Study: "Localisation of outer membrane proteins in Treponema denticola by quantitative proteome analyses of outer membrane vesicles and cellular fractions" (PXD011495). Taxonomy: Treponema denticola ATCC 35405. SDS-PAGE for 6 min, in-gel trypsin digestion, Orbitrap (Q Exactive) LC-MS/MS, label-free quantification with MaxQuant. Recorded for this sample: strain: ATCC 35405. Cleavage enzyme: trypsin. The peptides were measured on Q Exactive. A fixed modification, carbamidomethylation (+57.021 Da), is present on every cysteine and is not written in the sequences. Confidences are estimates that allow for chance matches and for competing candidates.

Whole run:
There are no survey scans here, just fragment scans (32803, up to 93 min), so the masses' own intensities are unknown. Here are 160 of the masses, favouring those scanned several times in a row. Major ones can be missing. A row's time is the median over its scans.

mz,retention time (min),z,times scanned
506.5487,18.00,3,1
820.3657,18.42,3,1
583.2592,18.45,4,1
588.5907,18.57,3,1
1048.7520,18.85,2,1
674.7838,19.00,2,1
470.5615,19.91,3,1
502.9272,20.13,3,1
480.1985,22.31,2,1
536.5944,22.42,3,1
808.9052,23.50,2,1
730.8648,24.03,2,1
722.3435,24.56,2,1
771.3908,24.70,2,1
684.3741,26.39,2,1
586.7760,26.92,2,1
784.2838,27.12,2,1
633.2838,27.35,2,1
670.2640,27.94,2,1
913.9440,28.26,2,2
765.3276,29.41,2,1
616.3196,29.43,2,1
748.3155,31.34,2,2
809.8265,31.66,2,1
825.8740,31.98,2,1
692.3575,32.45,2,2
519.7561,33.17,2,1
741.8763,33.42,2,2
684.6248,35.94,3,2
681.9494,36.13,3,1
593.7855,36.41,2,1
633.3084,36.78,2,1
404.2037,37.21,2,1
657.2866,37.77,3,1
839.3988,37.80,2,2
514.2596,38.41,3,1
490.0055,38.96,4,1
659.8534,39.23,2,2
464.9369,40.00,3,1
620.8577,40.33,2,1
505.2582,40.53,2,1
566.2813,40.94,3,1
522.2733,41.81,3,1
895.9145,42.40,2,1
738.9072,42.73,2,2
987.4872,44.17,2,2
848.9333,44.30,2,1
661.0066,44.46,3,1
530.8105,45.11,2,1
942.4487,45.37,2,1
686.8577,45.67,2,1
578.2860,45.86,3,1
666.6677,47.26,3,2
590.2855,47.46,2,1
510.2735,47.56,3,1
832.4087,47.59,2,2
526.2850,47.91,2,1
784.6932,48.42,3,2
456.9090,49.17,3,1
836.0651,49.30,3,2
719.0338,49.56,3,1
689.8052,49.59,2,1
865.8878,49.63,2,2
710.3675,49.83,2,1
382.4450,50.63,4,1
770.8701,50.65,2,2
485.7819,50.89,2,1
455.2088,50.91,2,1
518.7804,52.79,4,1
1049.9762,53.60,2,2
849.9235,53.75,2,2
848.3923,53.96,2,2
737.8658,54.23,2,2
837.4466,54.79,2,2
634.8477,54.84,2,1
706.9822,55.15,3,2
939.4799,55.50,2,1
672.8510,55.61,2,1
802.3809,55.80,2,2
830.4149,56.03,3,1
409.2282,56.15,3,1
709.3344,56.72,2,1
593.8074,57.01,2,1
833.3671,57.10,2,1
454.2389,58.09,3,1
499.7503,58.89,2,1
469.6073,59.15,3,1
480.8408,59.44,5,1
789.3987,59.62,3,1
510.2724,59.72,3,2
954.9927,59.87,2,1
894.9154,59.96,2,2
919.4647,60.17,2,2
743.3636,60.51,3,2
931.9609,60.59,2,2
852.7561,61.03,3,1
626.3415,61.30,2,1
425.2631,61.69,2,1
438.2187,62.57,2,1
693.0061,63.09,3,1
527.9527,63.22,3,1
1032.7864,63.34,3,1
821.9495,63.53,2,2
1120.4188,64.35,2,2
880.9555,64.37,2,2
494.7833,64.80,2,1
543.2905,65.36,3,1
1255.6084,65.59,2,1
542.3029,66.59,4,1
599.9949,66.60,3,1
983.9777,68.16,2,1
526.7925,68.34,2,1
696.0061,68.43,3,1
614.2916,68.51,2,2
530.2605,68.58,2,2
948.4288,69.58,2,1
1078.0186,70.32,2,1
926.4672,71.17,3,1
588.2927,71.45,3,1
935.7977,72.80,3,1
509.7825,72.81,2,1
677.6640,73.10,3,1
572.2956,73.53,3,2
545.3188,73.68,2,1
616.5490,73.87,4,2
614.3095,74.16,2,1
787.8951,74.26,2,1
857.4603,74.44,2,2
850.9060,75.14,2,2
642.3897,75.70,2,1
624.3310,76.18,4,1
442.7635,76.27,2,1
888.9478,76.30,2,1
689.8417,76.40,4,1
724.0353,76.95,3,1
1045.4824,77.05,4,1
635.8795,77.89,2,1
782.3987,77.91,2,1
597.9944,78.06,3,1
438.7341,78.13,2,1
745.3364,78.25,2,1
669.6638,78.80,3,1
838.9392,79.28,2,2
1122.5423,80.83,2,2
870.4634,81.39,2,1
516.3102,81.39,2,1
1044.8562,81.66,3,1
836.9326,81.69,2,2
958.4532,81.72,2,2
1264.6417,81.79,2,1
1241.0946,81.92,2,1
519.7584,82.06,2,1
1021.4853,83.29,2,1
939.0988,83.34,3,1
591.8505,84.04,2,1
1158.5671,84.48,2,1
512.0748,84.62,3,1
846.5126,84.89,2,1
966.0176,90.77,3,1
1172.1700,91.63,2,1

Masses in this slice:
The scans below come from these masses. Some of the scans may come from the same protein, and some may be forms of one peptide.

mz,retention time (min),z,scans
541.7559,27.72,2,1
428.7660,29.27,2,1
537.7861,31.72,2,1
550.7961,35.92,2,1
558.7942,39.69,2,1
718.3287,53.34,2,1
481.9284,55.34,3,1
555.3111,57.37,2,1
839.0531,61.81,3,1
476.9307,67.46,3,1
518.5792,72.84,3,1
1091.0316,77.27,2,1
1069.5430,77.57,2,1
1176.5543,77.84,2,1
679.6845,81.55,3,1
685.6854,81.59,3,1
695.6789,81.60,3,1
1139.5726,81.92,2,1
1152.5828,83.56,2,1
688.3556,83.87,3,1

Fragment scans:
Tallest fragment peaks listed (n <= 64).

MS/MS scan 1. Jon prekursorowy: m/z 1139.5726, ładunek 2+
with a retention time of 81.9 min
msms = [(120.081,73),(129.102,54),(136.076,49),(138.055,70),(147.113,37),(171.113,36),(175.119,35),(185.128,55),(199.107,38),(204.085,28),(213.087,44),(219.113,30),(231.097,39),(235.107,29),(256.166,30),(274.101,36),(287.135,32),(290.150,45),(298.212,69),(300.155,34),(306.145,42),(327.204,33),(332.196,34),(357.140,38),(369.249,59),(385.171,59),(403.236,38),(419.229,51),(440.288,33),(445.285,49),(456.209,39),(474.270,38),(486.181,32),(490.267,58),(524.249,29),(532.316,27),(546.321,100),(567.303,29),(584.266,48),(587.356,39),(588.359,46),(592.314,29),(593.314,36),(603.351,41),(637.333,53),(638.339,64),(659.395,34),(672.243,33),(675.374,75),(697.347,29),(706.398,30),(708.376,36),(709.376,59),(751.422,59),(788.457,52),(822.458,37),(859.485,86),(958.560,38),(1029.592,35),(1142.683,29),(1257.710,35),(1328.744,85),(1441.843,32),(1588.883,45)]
Suggested sequence: SGETEDAFIADLAVALETGQIK
Confidence: 99%
Protein: Enolase (eno, Q73P50)
Annotated peaks:
546.321 → y(5)+
859.485 → y(8)+
1328.744 → y(13)+
675.374 → y(6)+
120.081 → imm(F)
129.102 → y(1)-H2O+
788.457 → y(7)+
445.285 → y(4)+
1588.883 → y(15)+
357.140 → b(4)-H2O+
403.236 → int(AFIA)
958.560 → y(9)+
147.113 → y(1)+
274.101 → b(3)+
1257.710 → y(12)+
1029.592 → y(10)+
300.155 → int(IAD)
332.196 → int(AFI)
672.243 → b(7)-H2O+
1441.843 → y(14)+
486.181 → b(5)-H2O+
287.135 → int(TGQ)
1142.683 → y(11)+

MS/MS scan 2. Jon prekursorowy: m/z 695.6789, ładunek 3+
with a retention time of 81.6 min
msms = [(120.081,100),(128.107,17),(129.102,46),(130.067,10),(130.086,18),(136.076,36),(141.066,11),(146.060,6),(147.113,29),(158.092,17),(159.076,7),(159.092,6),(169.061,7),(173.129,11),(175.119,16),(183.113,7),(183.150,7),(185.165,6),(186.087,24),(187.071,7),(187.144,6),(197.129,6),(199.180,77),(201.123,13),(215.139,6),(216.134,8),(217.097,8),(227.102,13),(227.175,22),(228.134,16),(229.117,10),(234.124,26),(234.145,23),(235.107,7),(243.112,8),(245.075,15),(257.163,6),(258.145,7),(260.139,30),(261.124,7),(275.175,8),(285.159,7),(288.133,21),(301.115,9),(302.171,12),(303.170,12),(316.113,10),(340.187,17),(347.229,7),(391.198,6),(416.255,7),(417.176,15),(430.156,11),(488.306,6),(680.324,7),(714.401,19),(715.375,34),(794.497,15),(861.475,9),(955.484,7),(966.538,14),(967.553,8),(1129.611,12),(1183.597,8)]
Suggested sequence: ILNADEM[+15.9949]VDLFKDW[+31.9898]ISK
Confidence: 40%
Protein: Enolase (eno, Q73P50), if the peptide is right
Annotated peaks:
120.081 → imm(F)
199.180 → a(2)+
129.102 → y(1)-H2O+
147.113 → y(1)+
234.145 → y(2)+
227.175 → b(2)+
130.086 → y(1)-NH3+
430.156 → int(NADE)
316.113 → int(ADE)
301.115 → int(NAD)
1183.597 → y(9)+
216.134 → y(2)-H2O+
680.324 → y(5)+
347.229 → y(3)+
955.484 → y(7)+
159.092 → imm(W)
391.198 → int(FKD)

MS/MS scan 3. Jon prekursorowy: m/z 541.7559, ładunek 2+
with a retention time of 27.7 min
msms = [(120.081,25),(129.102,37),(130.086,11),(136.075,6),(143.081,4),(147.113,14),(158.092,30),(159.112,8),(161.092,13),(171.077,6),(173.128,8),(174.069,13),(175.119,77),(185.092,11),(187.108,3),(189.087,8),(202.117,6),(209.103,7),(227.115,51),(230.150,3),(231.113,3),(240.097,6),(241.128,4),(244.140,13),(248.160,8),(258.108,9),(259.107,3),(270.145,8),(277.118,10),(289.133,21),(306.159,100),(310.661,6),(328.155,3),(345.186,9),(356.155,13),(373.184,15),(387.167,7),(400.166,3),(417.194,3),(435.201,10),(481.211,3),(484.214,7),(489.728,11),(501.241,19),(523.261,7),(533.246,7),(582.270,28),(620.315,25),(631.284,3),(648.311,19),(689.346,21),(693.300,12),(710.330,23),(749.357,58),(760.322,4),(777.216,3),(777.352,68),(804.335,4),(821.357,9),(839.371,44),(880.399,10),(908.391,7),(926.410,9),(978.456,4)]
Suggested sequence: SREQFEMR
Confidence: 99%
Protein: Small ribosomal subunit protein uS10 (rpsJ, Q73PN2)
Annotated peaks:
306.159 → y(2)+
175.119 → y(1)+
777.352 → b(6)+
749.357 → a(6)+
227.115 → b(2)-NH3+
839.371 → y(6)+
158.092 → y(1)-NH3+
582.270 → y(4)+
620.315 → a(5)+
120.081 → imm(F)
710.330 → y(5)+
289.133 → y(2)-NH3+
501.241 → b(4)+
648.311 → b(5)+
373.184 → b(3)+
356.155 → b(3)-NH3+
244.140 → b(2)+
693.300 → y(5)-NH3+
489.728 → y(7)-NH3++
435.201 → y(3)+
880.399 → a(7)+
277.118 → int(FE)
821.357 → y(6)-H2O+
345.186 → a(3)+
258.108 → int(EQ)
484.214 → b(4)-NH3+
908.391 → b(7)+
533.246 → precursor-NH3++
240.097 → int(EQ-H2O)
760.322 → b(6)-NH3+
417.194 → y(3)-H2O+
631.284 → b(5)-NH3+
259.107 → int(FE-H2O)

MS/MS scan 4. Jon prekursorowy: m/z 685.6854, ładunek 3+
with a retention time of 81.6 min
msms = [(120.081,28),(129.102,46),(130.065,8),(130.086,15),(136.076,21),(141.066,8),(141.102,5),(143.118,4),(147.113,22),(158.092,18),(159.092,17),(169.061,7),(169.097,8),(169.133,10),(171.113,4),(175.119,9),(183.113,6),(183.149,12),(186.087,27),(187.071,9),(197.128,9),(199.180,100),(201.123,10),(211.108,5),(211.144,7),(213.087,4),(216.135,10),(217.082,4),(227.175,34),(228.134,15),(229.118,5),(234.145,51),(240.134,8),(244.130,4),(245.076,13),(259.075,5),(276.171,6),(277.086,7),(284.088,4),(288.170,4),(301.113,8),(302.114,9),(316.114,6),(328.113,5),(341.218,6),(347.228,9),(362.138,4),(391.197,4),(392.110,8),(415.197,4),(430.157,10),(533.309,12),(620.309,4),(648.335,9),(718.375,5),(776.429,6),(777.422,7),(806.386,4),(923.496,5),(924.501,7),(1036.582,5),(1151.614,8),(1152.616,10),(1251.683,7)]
Suggested sequence: ILNADEM[+15.9949]VDLFKDWISK picked at isotope +2
Confidence: 99%
Protein: Enolase (eno, Q73P50)
Annotated peaks:
199.180 → a(2)+
234.145 → y(2)+
129.102 → y(1)-H2O+
227.175 → b(2)+
120.081 → imm(F)
186.087 → int(NA)
147.113 → y(1)+
158.092 → int(NA-CO)
159.092 → imm(W)
130.086 → y(1)-NH3+
228.134 → int(LN)
245.076 → int(DE)
533.309 → y(4)+
201.123 → int(IS)
430.157 → int(NADE)
216.135 → y(2)-H2O+
1152.616 → y(9)+ isotope
347.228 → y(3)+
187.071 → int(AD)
302.114 → int(DW)
648.335 → y(5)+
301.113 → int(NAD)
1151.614 → y(9)+
392.110 → int(DEM[+15.9949])
924.501 → y(7)+ isotope
277.086 → int(EM[+15.9949])
776.429 → y(6)+
316.114 → int(ADE)
276.171 → int(FK)
183.113 → int(IS-H2O)
341.218 → b(3)+
259.075 → int(EM[+15.9949]-H2O)
1036.582 → y(8)+
923.496 → y(7)+
229.118 → int(DL)
391.197 → int(FKD)
217.082 → int(DE-CO)
244.130 → int(KD)
362.138 → int(M[+15.9949]VD)
415.197 → int(DWI)

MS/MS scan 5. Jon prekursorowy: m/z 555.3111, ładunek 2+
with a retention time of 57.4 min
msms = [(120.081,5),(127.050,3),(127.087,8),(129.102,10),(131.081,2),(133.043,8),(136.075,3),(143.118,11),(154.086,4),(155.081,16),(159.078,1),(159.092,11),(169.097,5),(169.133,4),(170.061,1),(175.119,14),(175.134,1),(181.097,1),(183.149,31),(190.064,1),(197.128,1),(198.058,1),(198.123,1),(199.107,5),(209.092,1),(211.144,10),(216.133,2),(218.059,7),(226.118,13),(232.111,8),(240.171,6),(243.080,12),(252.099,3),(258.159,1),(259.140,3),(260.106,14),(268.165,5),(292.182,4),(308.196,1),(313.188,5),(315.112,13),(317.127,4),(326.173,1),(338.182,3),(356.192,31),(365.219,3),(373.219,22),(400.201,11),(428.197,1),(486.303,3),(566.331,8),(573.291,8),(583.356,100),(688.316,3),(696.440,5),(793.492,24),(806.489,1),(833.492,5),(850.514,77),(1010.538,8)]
Suggested sequence: VCGPIPLPTR
Confidence: 99%
Protein: Small ribosomal subunit protein uS10 (rpsJ, Q73PN2)
Annotated peaks:
583.356 → y(5)+
850.514 → y(8)+
356.192 → y(3)-NH3+
183.149 → int(PI-CO)
793.492 → y(7)+
373.219 → y(3)+
155.081 → int(GP)
175.119 → y(1)+
260.106 → b(2)+
315.112 → int(CGP)
211.144 → int(PI)
232.111 → a(2)+
566.331 → y(5)-NH3+
127.087 → int(GP-CO)
1010.538 → y(9)+
133.043 → imm(C(cam))
218.059 → int(CG)
833.492 → y(8)-NH3+
696.440 → y(6)+
268.165 → int(GPI)
199.107 → int(PT)
292.182 → y(5)++
317.127 → b(3)+
486.303 → y(4)+
259.140 → y(2)-NH3+
365.219 → int(GPIP)
190.064 → int(CG-CO)
428.197 → int(CGPI)
181.097 → int(PT-H2O)
258.159 → y(2)-H2O+
308.196 → int(PIP)

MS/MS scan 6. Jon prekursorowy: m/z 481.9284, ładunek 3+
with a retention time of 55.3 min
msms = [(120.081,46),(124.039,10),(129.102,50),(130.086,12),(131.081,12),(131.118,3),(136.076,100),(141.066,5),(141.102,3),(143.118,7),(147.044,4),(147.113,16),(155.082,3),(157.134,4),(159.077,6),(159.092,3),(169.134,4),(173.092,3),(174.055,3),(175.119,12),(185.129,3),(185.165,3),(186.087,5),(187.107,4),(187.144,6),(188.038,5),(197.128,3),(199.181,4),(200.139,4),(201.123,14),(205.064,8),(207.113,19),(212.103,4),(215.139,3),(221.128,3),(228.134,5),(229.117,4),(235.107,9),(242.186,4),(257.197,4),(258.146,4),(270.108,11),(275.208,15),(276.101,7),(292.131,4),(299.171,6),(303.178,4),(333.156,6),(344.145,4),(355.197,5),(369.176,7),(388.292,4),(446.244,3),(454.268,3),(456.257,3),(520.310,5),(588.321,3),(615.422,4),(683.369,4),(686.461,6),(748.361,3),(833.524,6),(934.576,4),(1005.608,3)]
Suggested sequence: YAGM[+15.9949]ATFANLIKK
Confidence: 99%
Protein: Enolase (eno, Q73P50)
Annotated peaks:
136.076 → imm(Y)
129.102 → y(1)-H2O+
120.081 → imm(F)
207.113 → a(2)+
147.113 → y(1)+
275.208 → y(2)+
130.086 → y(1)-NH3+
235.107 → b(2)+
205.064 → int(GM[+15.9949])
276.101 → int(AGM[+15.9949])
299.171 → int(ANL)
833.524 → y(7)+
333.156 → int(FAN)
686.461 → y(6)+
186.087 → int(AN)
228.134 → int(NL)
934.576 → y(8)+
388.292 → y(3)+
200.139 → int(NL-CO)
292.131 → b(3)+
242.186 → int(IK)
615.422 → y(5)+
257.197 → y(2)-H2O+
155.082 → int(AT-H2O)
446.244 → int(FANL)
1005.608 → y(9)+
173.092 → int(AT)

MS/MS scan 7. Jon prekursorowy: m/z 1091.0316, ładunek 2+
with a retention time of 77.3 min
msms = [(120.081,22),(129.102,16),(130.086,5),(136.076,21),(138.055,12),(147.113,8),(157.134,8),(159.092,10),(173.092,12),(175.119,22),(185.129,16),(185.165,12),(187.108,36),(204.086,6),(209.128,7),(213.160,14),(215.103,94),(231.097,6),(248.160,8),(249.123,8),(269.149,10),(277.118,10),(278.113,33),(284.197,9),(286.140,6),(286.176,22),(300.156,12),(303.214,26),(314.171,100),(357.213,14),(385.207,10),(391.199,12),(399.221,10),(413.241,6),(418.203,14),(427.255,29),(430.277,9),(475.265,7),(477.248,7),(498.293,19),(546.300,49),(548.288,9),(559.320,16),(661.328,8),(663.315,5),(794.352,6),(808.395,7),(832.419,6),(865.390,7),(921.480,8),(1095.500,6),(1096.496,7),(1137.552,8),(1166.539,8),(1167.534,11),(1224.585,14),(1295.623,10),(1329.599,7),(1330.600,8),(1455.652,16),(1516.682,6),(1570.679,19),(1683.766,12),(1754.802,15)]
Suggested sequence: DVVIALDCASSELFDAGDRK
Confidence: 99%
Protein: Enolase (eno, Q73P50)
Annotated peaks:
314.171 → b(3)+
215.103 → b(2)+
546.300 → y(5)+
187.108 → a(2)+
427.255 → b(4)+
303.214 → y(2)+
120.081 → imm(F)
286.176 → a(3)+
1570.679 → y(14)+
498.293 → b(5)+
1455.652 → y(13)+
185.129 → int(IA)
129.102 → y(1)-H2O+
1754.802 → y(16)+
213.160 → int(VI)
1224.585 → y(11)+
1683.766 → y(15)+
300.156 → int(ALD)
185.165 → int(VI-CO)
1295.623 → y(12)+
284.197 → int(VIA)
157.134 → int(IA-CO)
661.328 → y(6)+
147.113 → y(1)+
921.480 → y(8)+
1137.552 → y(10)+
808.395 → y(7)+
475.265 → y(4)+
413.241 → int(IALD)
130.086 → y(1)-NH3+

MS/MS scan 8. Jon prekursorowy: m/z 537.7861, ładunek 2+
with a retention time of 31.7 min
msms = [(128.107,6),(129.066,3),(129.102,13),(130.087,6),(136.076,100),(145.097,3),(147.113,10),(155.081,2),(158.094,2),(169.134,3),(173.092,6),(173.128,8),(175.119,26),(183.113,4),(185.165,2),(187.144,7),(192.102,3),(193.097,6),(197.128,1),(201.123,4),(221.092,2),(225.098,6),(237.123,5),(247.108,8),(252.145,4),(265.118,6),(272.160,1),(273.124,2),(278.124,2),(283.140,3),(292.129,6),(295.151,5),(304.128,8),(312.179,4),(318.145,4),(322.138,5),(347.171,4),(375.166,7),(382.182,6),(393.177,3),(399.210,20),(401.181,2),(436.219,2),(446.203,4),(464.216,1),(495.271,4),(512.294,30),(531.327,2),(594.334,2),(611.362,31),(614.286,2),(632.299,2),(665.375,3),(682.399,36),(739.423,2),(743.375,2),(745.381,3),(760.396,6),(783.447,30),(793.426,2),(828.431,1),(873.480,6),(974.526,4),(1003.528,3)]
Suggested sequence: AGYTAVISHR
Confidence: 99%
Protein: Enolase (eno, Q73P50)
Annotated peaks:
136.076 → imm(Y)
682.399 → y(6)+
611.362 → y(5)+
512.294 → y(4)+
783.447 → y(7)+
175.119 → y(1)+
399.210 → y(3)+
304.128 → int(GYT-H2O)
247.108 → int(YT-H2O)
173.128 → int(IS-CO)
375.166 → b(4)-H2O+
265.118 → int(YT)
193.097 → int(GY-CO)
225.098 → int(SH)
173.092 → int(TA)
382.182 → y(3)-NH3+
292.129 → b(3)+
322.138 → int(GYT)
295.151 → y(2)-NH3+
237.123 → int(YT-CO)
201.123 → int(IS)
446.203 → b(5)-H2O+
183.113 → int(IS-H2O)
495.271 → y(4)-NH3+
312.179 → y(2)+
393.177 → b(4)+
665.375 → y(6)-NH3+
145.097 → int(TA-CO)
129.066 → b(2)+
745.381 → b(8)-H2O+
1003.528 → y(9)+
158.094 → y(1)-NH3+
436.219 → a(5)+
221.092 → int(GY)
155.081 → int(TA-H2O)
594.334 → y(5)-NH3+
272.160 → int(TAV)
464.216 → b(5)+

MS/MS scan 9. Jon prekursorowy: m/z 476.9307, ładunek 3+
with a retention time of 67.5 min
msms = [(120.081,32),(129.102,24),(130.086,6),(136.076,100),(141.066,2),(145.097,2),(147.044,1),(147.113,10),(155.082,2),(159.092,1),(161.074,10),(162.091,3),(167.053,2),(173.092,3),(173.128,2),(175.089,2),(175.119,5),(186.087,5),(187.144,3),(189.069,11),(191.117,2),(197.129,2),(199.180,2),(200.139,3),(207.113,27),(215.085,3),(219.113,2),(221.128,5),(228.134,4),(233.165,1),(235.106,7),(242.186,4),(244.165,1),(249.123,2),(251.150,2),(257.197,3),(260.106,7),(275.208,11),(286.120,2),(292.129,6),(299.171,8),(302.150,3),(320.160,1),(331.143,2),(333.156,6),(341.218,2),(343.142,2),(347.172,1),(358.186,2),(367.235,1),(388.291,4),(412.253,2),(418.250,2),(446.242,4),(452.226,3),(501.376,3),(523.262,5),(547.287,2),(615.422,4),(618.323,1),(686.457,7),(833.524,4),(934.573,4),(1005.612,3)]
Suggested sequence: YAGMATFANLIKK picked at isotope +1
Confidence: 99%
Protein: Enolase (eno, Q73P50)
Annotated peaks:
136.076 → imm(Y)
120.081 → imm(F)
207.113 → a(2)+
129.102 → y(1)-H2O+
189.069 → int(GM)
275.208 → y(2)+
161.074 → int(GM-CO)
147.113 → y(1)+
299.171 → int(ANL)
260.106 → int(AGM)
686.457 → y(6)+
235.106 → b(2)+
333.156 → int(FAN)
130.086 → y(1)-NH3+
292.129 → b(3)+
186.087 → int(AN)
221.128 → int(TF-CO)
388.291 → y(3)+
833.524 → y(7)+
228.134 → int(NL)
934.573 → y(8)+
242.186 → int(IK)
446.242 → int(FANL)
615.422 → y(5)+
200.139 → int(NL-CO)
173.092 → int(AT)
257.197 → y(2)-H2O+
501.376 → y(4)+
1005.612 → y(9)+
302.150 → int(ATF-H2O)
145.097 → int(AT-CO)
155.082 → int(AT-H2O)
249.123 → int(TF)
341.218 → int(NLI)
219.113 → int(FA)
191.117 → int(FA-CO)
412.253 → int(ANLI)
331.143 → int(AGMA)
320.160 → int(ATF)

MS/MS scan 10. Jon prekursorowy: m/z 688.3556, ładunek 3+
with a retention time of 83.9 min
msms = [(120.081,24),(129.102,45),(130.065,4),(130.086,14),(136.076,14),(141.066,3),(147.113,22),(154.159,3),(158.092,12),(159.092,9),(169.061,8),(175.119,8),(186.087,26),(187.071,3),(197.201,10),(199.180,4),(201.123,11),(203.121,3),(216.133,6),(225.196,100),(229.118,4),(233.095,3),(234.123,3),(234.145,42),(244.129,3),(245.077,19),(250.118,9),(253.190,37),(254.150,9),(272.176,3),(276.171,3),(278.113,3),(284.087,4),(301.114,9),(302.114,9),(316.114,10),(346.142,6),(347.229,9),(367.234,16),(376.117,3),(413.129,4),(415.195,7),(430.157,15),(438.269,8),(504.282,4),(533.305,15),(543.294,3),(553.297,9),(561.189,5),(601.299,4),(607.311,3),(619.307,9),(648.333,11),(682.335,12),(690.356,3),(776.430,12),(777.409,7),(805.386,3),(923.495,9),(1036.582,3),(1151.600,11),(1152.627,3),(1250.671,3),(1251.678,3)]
Suggested sequence: [+26.0157]-ILNADEMVDLFKDWISK
Confidence: 90%
Protein: Enolase (eno, Q73P50)
Annotated peaks:
225.196 → a(2)+
129.102 → y(1)-H2O+
234.145 → y(2)+
253.190 → b(2)+
186.087 → int(NA)
120.081 → imm(F)
147.113 → y(1)+
245.077 → int(DE)
367.234 → b(3)+
533.305 → y(4)+
430.157 → int(NADE)
130.086 → y(1)-NH3+
682.335 → b(6)+
776.430 → y(6)+
158.092 → int(NA-CO)
1151.600 → y(9)+
648.333 → y(5)+
201.123 → int(IS)
316.114 → int(ADE)
159.092 → imm(W)
923.495 → y(7)+
302.114 → int(DW)
553.297 → b(5)+
301.114 → int(NAD)
347.229 → y(3)+
438.269 → b(4)+
415.195 → int(DWI)
346.142 → int(MVD)
216.133 → y(2)-H2O+
229.118 → int(DL)
504.282 → int(DLFK)
1251.678 → y(10)+ isotope
244.129 → int(KD)
1250.671 → y(10)+
187.071 → int(AD)
276.171 → int(FK)
376.117 → int(DEM)
1036.582 → y(8)+
543.294 → int(KDWI)

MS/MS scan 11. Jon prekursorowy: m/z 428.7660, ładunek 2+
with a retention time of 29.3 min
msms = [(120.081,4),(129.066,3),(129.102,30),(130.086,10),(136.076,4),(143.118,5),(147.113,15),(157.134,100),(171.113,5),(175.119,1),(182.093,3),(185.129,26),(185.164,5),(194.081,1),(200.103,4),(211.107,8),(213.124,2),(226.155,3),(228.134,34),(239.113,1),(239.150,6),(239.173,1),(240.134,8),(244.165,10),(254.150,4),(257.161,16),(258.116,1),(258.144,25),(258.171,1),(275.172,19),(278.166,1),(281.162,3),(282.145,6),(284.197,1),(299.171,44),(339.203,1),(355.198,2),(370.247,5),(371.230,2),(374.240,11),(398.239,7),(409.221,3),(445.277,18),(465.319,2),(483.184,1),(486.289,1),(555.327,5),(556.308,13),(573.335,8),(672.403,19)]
Suggested sequence: AIVQAVQK
Confidence: 99%
Protein: Small ribosomal subunit protein uS10 (rpsJ, Q73PN2)
Annotated peaks:
157.134 → a(2)+
299.171 → int(VQA)
228.134 → int(VQ)
129.102 → y(1)-H2O+
185.129 → b(2)+
258.144 → y(2)-NH3+
275.172 → y(2)+
672.403 → y(6)+
445.277 → y(4)+
257.161 → y(2)-H2O+
147.113 → y(1)+
556.308 → y(5)-NH3+
374.240 → y(3)+
130.086 → y(1)-NH3+
573.335 → y(5)+
398.239 → int(VQAV)
143.118 → int(AV-CO)
171.113 → int(AV)
200.103 → int(QA)
284.197 → b(3)+

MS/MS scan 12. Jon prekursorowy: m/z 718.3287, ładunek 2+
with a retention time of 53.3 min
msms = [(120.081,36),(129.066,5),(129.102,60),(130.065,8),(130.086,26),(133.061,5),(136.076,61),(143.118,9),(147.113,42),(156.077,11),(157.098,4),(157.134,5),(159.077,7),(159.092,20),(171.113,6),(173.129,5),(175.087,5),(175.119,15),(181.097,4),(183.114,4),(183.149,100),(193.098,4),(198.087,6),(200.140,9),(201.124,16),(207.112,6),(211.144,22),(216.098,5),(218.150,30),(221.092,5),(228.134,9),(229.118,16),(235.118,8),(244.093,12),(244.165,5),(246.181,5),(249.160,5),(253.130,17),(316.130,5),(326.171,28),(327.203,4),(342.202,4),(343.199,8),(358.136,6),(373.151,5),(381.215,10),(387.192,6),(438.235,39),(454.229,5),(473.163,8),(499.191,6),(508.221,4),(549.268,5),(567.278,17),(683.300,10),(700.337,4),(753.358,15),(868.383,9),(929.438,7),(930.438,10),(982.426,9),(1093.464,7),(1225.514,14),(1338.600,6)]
Suggested sequence: PLDQNDWEGYAK
Confidence: 99%
Protein: Enolase (eno, Q73P50)
Annotated peaks:
183.149 → a(2)+
136.076 → imm(Y)
129.102 → y(1)-H2O+
147.113 → y(1)+
438.235 → y(4)+
218.150 → y(2)+
326.171 → b(3)+
130.086 → y(1)-NH3+
211.144 → b(2)+
159.092 → imm(W)
567.278 → y(5)+
229.118 → int(LD)
201.124 → y(2)-NH3+
753.358 → y(6)+
1225.514 → y(10)+
244.093 → int(DQ)
381.215 → y(3)+
683.300 → b(6)+
200.140 → y(2)-H2O+
982.426 → y(8)+
868.383 → y(7)+
473.163 → int(DQND)
1093.464 → y(9)-NH3+
358.136 → int(DQN)
1338.600 → y(11)+
549.268 → y(5)-H2O+
454.229 → b(4)+
221.092 → int(GY)
316.130 → int(WE)
373.151 → int(WEG)
216.098 → int(DQ-CO)
193.098 → int(GY-CO)

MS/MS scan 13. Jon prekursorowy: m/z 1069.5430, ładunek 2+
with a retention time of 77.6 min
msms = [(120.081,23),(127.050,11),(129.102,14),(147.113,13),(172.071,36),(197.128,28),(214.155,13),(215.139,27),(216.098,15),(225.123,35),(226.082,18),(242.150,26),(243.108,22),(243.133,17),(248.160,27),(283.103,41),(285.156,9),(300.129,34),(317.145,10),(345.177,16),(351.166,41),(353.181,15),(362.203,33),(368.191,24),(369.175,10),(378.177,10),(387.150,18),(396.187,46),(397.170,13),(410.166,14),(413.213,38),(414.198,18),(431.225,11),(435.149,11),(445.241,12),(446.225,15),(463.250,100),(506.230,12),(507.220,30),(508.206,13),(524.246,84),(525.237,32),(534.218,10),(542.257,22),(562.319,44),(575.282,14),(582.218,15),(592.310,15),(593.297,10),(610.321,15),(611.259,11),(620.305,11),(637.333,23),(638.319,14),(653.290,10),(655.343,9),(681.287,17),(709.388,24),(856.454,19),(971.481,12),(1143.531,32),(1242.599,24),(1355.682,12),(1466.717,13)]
Suggested sequence: ELGNQIQIVGDDFFVTNTK
Confidence: 99%
Protein: Enolase (eno, Q73P50)
Annotated peaks:
463.250 → y(4)+
524.246 → b(5)-H2O+
396.187 → b(4)-H2O+
562.319 → y(5)+
413.213 → int(LGNQ)
172.071 → int(GN)
225.123 → b(2)-H2O+
300.129 → int(GNQ)
362.203 → y(3)+
1143.531 → y(10)+
248.160 → y(2)+
215.139 → a(2)+
242.150 → int(QI)
1242.599 → y(11)+
709.388 → y(6)+
637.333 → b(6)-H2O+
120.081 → imm(F)
542.257 → b(5)+
243.108 → int(NQ)
856.454 → y(7)+
414.198 → b(4)+
387.150 → int(VGDD)
243.133 → b(2)+
345.177 → y(3)-NH3+
216.098 → int(TN)
446.225 → y(4)-NH3+
638.319 → b(6)-NH3+
129.102 → y(1)-H2O+
397.170 → b(4)-NH3+
214.155 → int(QI-CO)
147.113 → y(1)+
1466.717 → y(13)-NH3+
971.481 → y(8)+
1355.682 → y(12)+
445.241 → y(4)-H2O+
435.149 → int(GDDF)
317.145 → int(TNT)
285.156 → int(LGN)
655.343 → b(6)+

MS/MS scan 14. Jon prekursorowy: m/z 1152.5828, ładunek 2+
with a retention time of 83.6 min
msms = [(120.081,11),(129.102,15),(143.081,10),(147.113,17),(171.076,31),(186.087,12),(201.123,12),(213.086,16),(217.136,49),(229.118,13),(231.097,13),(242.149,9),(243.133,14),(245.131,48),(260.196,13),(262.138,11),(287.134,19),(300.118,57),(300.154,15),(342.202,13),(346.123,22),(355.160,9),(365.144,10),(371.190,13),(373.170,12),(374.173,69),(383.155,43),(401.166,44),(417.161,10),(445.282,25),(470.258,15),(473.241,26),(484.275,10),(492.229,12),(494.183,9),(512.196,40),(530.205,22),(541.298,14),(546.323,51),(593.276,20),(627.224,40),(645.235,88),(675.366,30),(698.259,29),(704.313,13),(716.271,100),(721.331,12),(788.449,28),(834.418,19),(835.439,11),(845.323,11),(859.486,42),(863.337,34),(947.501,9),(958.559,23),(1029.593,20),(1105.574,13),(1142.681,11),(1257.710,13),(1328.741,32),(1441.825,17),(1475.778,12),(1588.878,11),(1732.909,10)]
Against scan 1, this peptide measures about 26.02 Da heavier. Recurring here: that scan's y(8)+, y(9)+, y(10)+, y(11)+, y(12)+, y(13)+, y(14)+ and y(15)+. Shifted by that mass: that scan's b(3)+ to 300.118.
Suggested sequence: [+26.0157]-SGETEDAFIADLAVALETGQIK
Confidence: 90%
Protein: Enolase (eno, Q73P50)
Annotated peaks:
716.271 → b(7)+
645.235 → b(6)+
300.118 → b(3)+
546.323 → y(5)+
401.166 → b(4)+
383.155 → b(4)-H2O+
859.486 → y(8)+
627.224 → b(6)-H2O+
512.196 → b(5)-H2O+
863.337 → b(8)+
1328.741 → y(13)+
171.076 → b(2)+
675.366 → y(6)+
698.259 → b(7)-H2O+
788.449 → y(7)+
958.559 → y(9)+
530.205 → b(5)+
346.123 → int(TED)
1029.593 → y(10)+
287.134 → int(TGQ)
147.113 → y(1)+
1441.825 → y(14)+
213.086 → int(ET-H2O)
300.154 → int(IAD)
129.102 → y(1)-H2O+
243.133 → int(LE)
1257.710 → y(12)+
229.118 → int(DL)
231.097 → int(ET)
371.190 → int(ADLA)
260.196 → y(2)+
186.087 → int(GQ)
373.170 → a(4)+
201.123 → int(DL-CO)
120.081 → imm(F)
1588.878 → y(15)+
845.323 → b(8)-H2O+
1142.681 → y(11)+
417.161 → int(GETE)
143.081 → a(2)+
242.149 → int(QI)

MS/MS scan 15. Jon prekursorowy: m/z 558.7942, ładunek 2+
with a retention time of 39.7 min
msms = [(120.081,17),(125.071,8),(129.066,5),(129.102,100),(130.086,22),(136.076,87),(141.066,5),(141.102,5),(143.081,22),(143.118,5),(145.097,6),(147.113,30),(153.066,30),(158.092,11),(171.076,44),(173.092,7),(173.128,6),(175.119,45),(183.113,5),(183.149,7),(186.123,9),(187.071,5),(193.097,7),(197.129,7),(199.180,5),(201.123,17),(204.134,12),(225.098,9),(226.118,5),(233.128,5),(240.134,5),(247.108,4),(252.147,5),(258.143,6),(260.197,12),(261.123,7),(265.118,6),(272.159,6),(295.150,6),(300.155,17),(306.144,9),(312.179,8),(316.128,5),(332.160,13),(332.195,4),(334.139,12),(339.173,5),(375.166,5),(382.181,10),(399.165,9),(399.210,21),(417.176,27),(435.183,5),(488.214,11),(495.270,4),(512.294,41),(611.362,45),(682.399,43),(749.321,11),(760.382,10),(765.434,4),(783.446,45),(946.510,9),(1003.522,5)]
Compared with scan 8, the neutral mass is about 42.02 Da heavier. Recurring here: scan 8's y(1)+, y(2)+, y(3)+, y(4)+, y(5)+, y(6)+ and y(7)+. Moved by the same mass: scan 8's b(2)+ to 171.076, b(3)+ to 334.139, b(4)+ to 435.183.
Suggested sequence: [+42.0106]-AGYTAVISHR
Confidence: 90%
Protein: Enolase (eno, Q73P50)
Annotated peaks:
136.076 → imm(Y)
175.119 → y(1)+
783.446 → y(7)+
611.362 → y(5)+
171.076 → b(2)+
682.399 → y(6)+
512.294 → y(4)+
153.066 → b(2)-H2O+
417.176 → b(4)-H2O+
143.081 → a(2)+
399.210 → y(3)+
201.123 → int(IS)
334.139 → b(3)+
158.092 → y(1)-NH3+
488.214 → b(5)-H2O+
382.181 → y(3)-NH3+
946.510 → y(8)+
306.144 → a(3)+
225.098 → int(SH)
312.179 → y(2)+
173.092 → int(TA)
295.150 → y(2)-NH3+
173.128 → int(IS-CO)
272.159 → int(TAV)
265.118 → int(YT)
145.097 → int(TA-CO)
435.183 → b(4)+
183.113 → int(IS-H2O)
316.128 → b(3)-H2O+
495.270 → y(4)-NH3+
247.108 → int(YT-H2O)
765.434 → y(7)-H2O+

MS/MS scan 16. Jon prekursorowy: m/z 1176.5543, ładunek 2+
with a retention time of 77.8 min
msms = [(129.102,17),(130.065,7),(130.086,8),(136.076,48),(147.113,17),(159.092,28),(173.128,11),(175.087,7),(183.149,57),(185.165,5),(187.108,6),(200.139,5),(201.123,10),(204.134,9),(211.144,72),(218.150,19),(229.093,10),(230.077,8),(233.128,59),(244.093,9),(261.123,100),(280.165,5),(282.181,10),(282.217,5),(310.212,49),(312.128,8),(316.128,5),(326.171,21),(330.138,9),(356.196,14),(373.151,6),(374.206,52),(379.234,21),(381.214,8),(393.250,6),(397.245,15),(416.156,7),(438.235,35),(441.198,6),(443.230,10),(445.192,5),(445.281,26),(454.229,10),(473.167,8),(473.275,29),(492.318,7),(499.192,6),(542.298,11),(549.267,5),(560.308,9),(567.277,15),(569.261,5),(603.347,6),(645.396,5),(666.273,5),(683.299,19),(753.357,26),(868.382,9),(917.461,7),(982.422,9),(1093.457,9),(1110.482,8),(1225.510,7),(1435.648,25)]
Relative to scan 12, this peptide measures about 916.45 Da heavier. The peaks in common include that scan's y(2)+, y(3)+, y(4)+, y(5)+, y(6)+, y(7)+, y(8)+ and y(10)+.
Suggested sequence: YPIVSIEDPLDQNDWEGYAK
Confidence: 99%
Protein: Enolase (eno, Q73P50)
Annotated peaks:
261.123 → b(2)+
211.144 → int(PI)
233.128 → a(2)+
183.149 → int(PI-CO)
374.206 → b(3)+
310.212 → int(PIV)
136.076 → imm(Y)
438.235 → y(4)+
473.275 → b(4)+
159.092 → imm(W)
445.281 → a(4)+
753.357 → y(6)+
1435.648 → y(12)+
326.171 → int(DPL)
218.150 → y(2)+
683.299 → int(PLDQND)
147.113 → y(1)+
129.102 → y(1)-H2O+
397.245 → int(PIVS)
567.277 → y(5)+
356.196 → b(3)-H2O+
542.298 → b(5)-H2O+
454.229 → int(PLDQ)
201.123 → y(2)-NH3+
560.308 → b(5)+
868.382 → y(7)+
982.422 → y(8)+
1093.457 → y(9)-NH3+
244.093 → int(DQ)
130.086 → y(1)-NH3+
1110.482 → y(9)+
381.214 → y(3)+
230.077 → int(ND)
1225.510 → y(10)+
416.156 → int(NDW)
917.461 → b(8)+
441.198 → int(DPLD)
187.108 → int(VS)
373.151 → int(WEG)
445.192 → int(SIED)
316.128 → int(WE)
549.267 → y(5)-H2O+
200.139 → y(2)-H2O+

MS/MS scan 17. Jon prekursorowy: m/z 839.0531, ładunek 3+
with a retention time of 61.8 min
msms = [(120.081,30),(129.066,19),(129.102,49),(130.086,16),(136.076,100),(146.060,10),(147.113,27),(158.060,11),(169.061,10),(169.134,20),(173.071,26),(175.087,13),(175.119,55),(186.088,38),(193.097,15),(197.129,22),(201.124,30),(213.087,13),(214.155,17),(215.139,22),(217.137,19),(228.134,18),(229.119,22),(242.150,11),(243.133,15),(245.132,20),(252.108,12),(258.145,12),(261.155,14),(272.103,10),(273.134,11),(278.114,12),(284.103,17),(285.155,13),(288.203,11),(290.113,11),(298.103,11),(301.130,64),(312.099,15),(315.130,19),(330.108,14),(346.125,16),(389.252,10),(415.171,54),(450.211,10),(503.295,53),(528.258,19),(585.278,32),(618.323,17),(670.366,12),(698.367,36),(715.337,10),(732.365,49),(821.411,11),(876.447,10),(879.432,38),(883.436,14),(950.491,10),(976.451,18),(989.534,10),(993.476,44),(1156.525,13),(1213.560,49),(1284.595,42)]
Suggested sequence: no confident match

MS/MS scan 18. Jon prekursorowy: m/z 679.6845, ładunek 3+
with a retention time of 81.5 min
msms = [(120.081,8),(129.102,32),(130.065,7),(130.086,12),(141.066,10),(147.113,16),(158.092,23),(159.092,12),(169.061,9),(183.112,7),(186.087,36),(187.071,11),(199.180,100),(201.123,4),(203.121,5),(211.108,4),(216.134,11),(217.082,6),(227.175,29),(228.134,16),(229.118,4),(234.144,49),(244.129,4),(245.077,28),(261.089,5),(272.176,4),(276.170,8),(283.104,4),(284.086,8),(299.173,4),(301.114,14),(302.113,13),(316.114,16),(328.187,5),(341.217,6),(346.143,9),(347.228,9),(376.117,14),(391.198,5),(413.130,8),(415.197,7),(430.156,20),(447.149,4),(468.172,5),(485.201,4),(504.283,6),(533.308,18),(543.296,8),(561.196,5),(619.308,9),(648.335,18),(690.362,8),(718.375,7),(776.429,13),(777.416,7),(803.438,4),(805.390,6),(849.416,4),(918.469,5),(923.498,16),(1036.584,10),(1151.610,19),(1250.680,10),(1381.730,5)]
Relative to scan 10, this peptide measures about 26.01 Da lighter. Shared peaks include scan 10's y(3)+, y(4)+, y(5)+, y(6)+, y(7)+, y(8)+, y(9)+ and y(10)+. Moved by the same mass: that scan's b(2)+ to 227.175, b(3)+ to 341.217.
Suggested sequence: ILNADEMVDLFKDWISK
Confidence: 99%
Protein: Enolase (eno, Q73P50)
Annotated peaks:
199.180 → a(2)+
234.144 → y(2)+
186.087 → int(NA)
129.102 → y(1)-H2O+
227.175 → b(2)+
245.077 → int(DE)
158.092 → int(NA-CO)
430.156 → int(NADE)
1151.610 → y(9)+
648.335 → y(5)+
533.308 → y(4)+
316.114 → int(ADE)
147.113 → y(1)+
228.134 → int(LN)
923.498 → y(7)+
301.114 → int(NAD)
376.117 → int(DEM)
776.429 → y(6)+
302.113 → int(DW)
130.086 → y(1)-NH3+
159.092 → imm(W)
187.071 → int(AD)
216.134 → y(2)-H2O+
1250.680 → y(10)+
1036.584 → y(8)+
347.228 → y(3)+
346.143 → int(MVD)
120.081 → imm(F)
543.296 → int(KDWI)
276.170 → int(FK)
183.112 → int(IS-H2O)
415.197 → int(DWI)
504.283 → int(DLFK)
341.217 → b(3)+
217.082 → int(DE-CO)
261.089 → int(EM)
1381.730 → y(11)+
391.198 → int(FKD)
328.187 → int(VDL)
244.129 → int(KD)
299.173 → int(LNA)
201.123 → int(IS)
229.118 → int(DL)

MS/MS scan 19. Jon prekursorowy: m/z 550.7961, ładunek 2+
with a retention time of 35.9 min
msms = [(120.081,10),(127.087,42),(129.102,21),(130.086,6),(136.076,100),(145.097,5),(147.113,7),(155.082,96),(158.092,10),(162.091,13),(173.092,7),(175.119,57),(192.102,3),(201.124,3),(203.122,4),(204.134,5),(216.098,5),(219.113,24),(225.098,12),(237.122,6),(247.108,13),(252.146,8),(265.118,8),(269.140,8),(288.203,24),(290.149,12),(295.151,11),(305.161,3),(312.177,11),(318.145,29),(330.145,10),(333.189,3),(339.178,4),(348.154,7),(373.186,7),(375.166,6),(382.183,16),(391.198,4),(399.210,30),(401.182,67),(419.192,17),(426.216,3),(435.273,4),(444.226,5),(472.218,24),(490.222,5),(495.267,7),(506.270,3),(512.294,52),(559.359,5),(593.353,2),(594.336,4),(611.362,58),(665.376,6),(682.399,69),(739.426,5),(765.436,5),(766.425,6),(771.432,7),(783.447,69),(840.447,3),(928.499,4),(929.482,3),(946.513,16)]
Compared with scan 8, the neutral mass is about 26.02 Da heavier. The peaks in common include scan 8's y(1)+, y(2)+, y(3)+, y(4)+, y(5)+, y(6)+ and y(7)+. Moved by the same mass: that scan's b(2)+ to 155.082, b(3)+ to 318.145, b(4)+ to 419.192.
Suggested sequence: [+26.0157]-AGYTAVISHR
Confidence: 90%
Protein: Enolase (eno, Q73P50)
Annotated peaks:
136.076 → imm(Y)
155.082 → b(2)+
783.447 → y(7)+
682.399 → y(6)+
401.182 → b(4)-H2O+
611.362 → y(5)+
175.119 → y(1)+
512.294 → y(4)+
127.087 → a(2)+
399.210 → y(3)+
318.145 → b(3)+
472.218 → b(5)-H2O+
419.192 → b(4)+
382.183 → y(3)-NH3+
946.513 → y(8)+
247.108 → int(YT-H2O)
225.098 → int(SH)
290.149 → a(3)+
312.177 → y(2)+
295.151 → y(2)-NH3+
158.092 → y(1)-NH3+
265.118 → int(YT)
173.092 → int(TA)
495.267 → y(4)-NH3+
237.122 → int(YT-CO)
665.376 → y(6)-NH3+
766.425 → y(7)-NH3+
145.097 → int(TA-CO)
765.436 → y(7)-H2O+
928.499 → y(8)-H2O+
594.336 → y(5)-NH3+
391.198 → a(4)+
929.482 → y(8)-NH3+
333.189 → y(6)-NH3++
201.124 → int(IS)
593.353 → y(5)-H2O+

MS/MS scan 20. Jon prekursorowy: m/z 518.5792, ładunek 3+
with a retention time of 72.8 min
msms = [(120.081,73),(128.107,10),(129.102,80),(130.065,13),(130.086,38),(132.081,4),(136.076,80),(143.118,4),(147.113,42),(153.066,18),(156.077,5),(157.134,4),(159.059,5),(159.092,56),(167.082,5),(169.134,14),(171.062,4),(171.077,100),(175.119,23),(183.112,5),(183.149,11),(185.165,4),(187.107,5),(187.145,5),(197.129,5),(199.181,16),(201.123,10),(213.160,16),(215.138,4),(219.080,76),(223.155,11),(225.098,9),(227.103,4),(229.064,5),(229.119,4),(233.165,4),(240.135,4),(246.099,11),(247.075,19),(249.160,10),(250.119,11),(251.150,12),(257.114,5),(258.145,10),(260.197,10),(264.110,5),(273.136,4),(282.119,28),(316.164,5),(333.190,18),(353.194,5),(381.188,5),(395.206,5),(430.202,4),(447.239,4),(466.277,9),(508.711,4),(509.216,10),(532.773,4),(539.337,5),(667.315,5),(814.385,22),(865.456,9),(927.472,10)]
Suggested sequence: DMVGSHLFGYNWK
Confidence: 95%
Protein: Uncharacterized protein (TDE_0269, Q73R24)
Annotated peaks:
129.102 → y(1)-H2O+
136.076 → imm(Y)
219.080 → a(2)+
120.081 → imm(F)
159.092 → imm(W)
147.113 → y(1)+
130.086 → y(1)-NH3+
282.119 → int(GSH)
814.385 → y(6)+
247.075 → b(2)+
333.190 → y(2)+
251.150 → int(HL)
223.155 → int(HL-CO)
927.472 → y(7)+
225.098 → int(SH)
229.064 → b(2)-H2O+
381.188 → int(VGSH)
667.315 → y(5)+
395.206 → int(GSHL)
316.164 → y(2)-NH3+
264.110 → int(GSH-H2O)
447.239 → y(3)+
532.773 → y(8)++
430.202 → y(3)-NH3+

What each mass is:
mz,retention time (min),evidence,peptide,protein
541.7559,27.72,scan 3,SREQFEMR,rpsJ
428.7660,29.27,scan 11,AIVQAVQK,rpsJ
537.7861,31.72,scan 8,AGYTAVISHR,eno
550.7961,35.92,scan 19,[+26.0157]-AGYTAVISHR,eno
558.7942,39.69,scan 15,[+42.0106]-AGYTAVISHR,eno
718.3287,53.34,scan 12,PLDQNDWEGYAK,eno
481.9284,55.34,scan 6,YAGM[+15.9949]ATFANLIKK,eno
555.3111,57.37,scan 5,VCGPIPLPTR,rpsJ
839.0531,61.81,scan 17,unlabelled,-
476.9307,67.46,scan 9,YAGMATFANLIKK picked at isotope +1,eno
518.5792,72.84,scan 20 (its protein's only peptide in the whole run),DMVGSHLFGYNWK,Uncharacterized protein (Q73R24) (rests on one peptide)
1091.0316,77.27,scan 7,DVVIALDCASSELFDAGDRK,eno
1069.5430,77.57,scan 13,ELGNQIQIVGDDFFVTNTK,eno
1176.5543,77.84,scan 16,YPIVSIEDPLDQNDWEGYAK,eno
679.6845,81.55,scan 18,ILNADEMVDLFKDWISK,eno
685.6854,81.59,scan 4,ILNADEM[+15.9949]VDLFKDWISK picked at isotope +2,eno
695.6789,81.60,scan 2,ILNADEM[+15.9949]VDLFKDW[+31.9898]ISK (only a guess),"eno, if the peptide is right"
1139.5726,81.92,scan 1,SGETEDAFIADLAVALETGQIK,eno
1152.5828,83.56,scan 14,[+26.0157]-SGETEDAFIADLAVALETGQIK,eno
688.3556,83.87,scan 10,[+26.0157]-ILNADEMVDLFKDWISK,eno

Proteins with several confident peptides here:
- Scans 1, 4, 6, 7, 8, 9, 10, 12, 13, 14, 15, 16, 18 and 19: 8 peptides of Enolase (eno, Q73P50). These scans cover residues 235-254, 266-302, 306-324, 361-392 and 421-433 of its 433 residues. Scan 2 may belong here too.
- Scans 3, 5 and 11: 3 peptides of Small ribosomal subunit protein uS10 (rpsJ, Q73PN2). These scans cover residues 24-31, 36-45 and 61-68 of its 102 residues.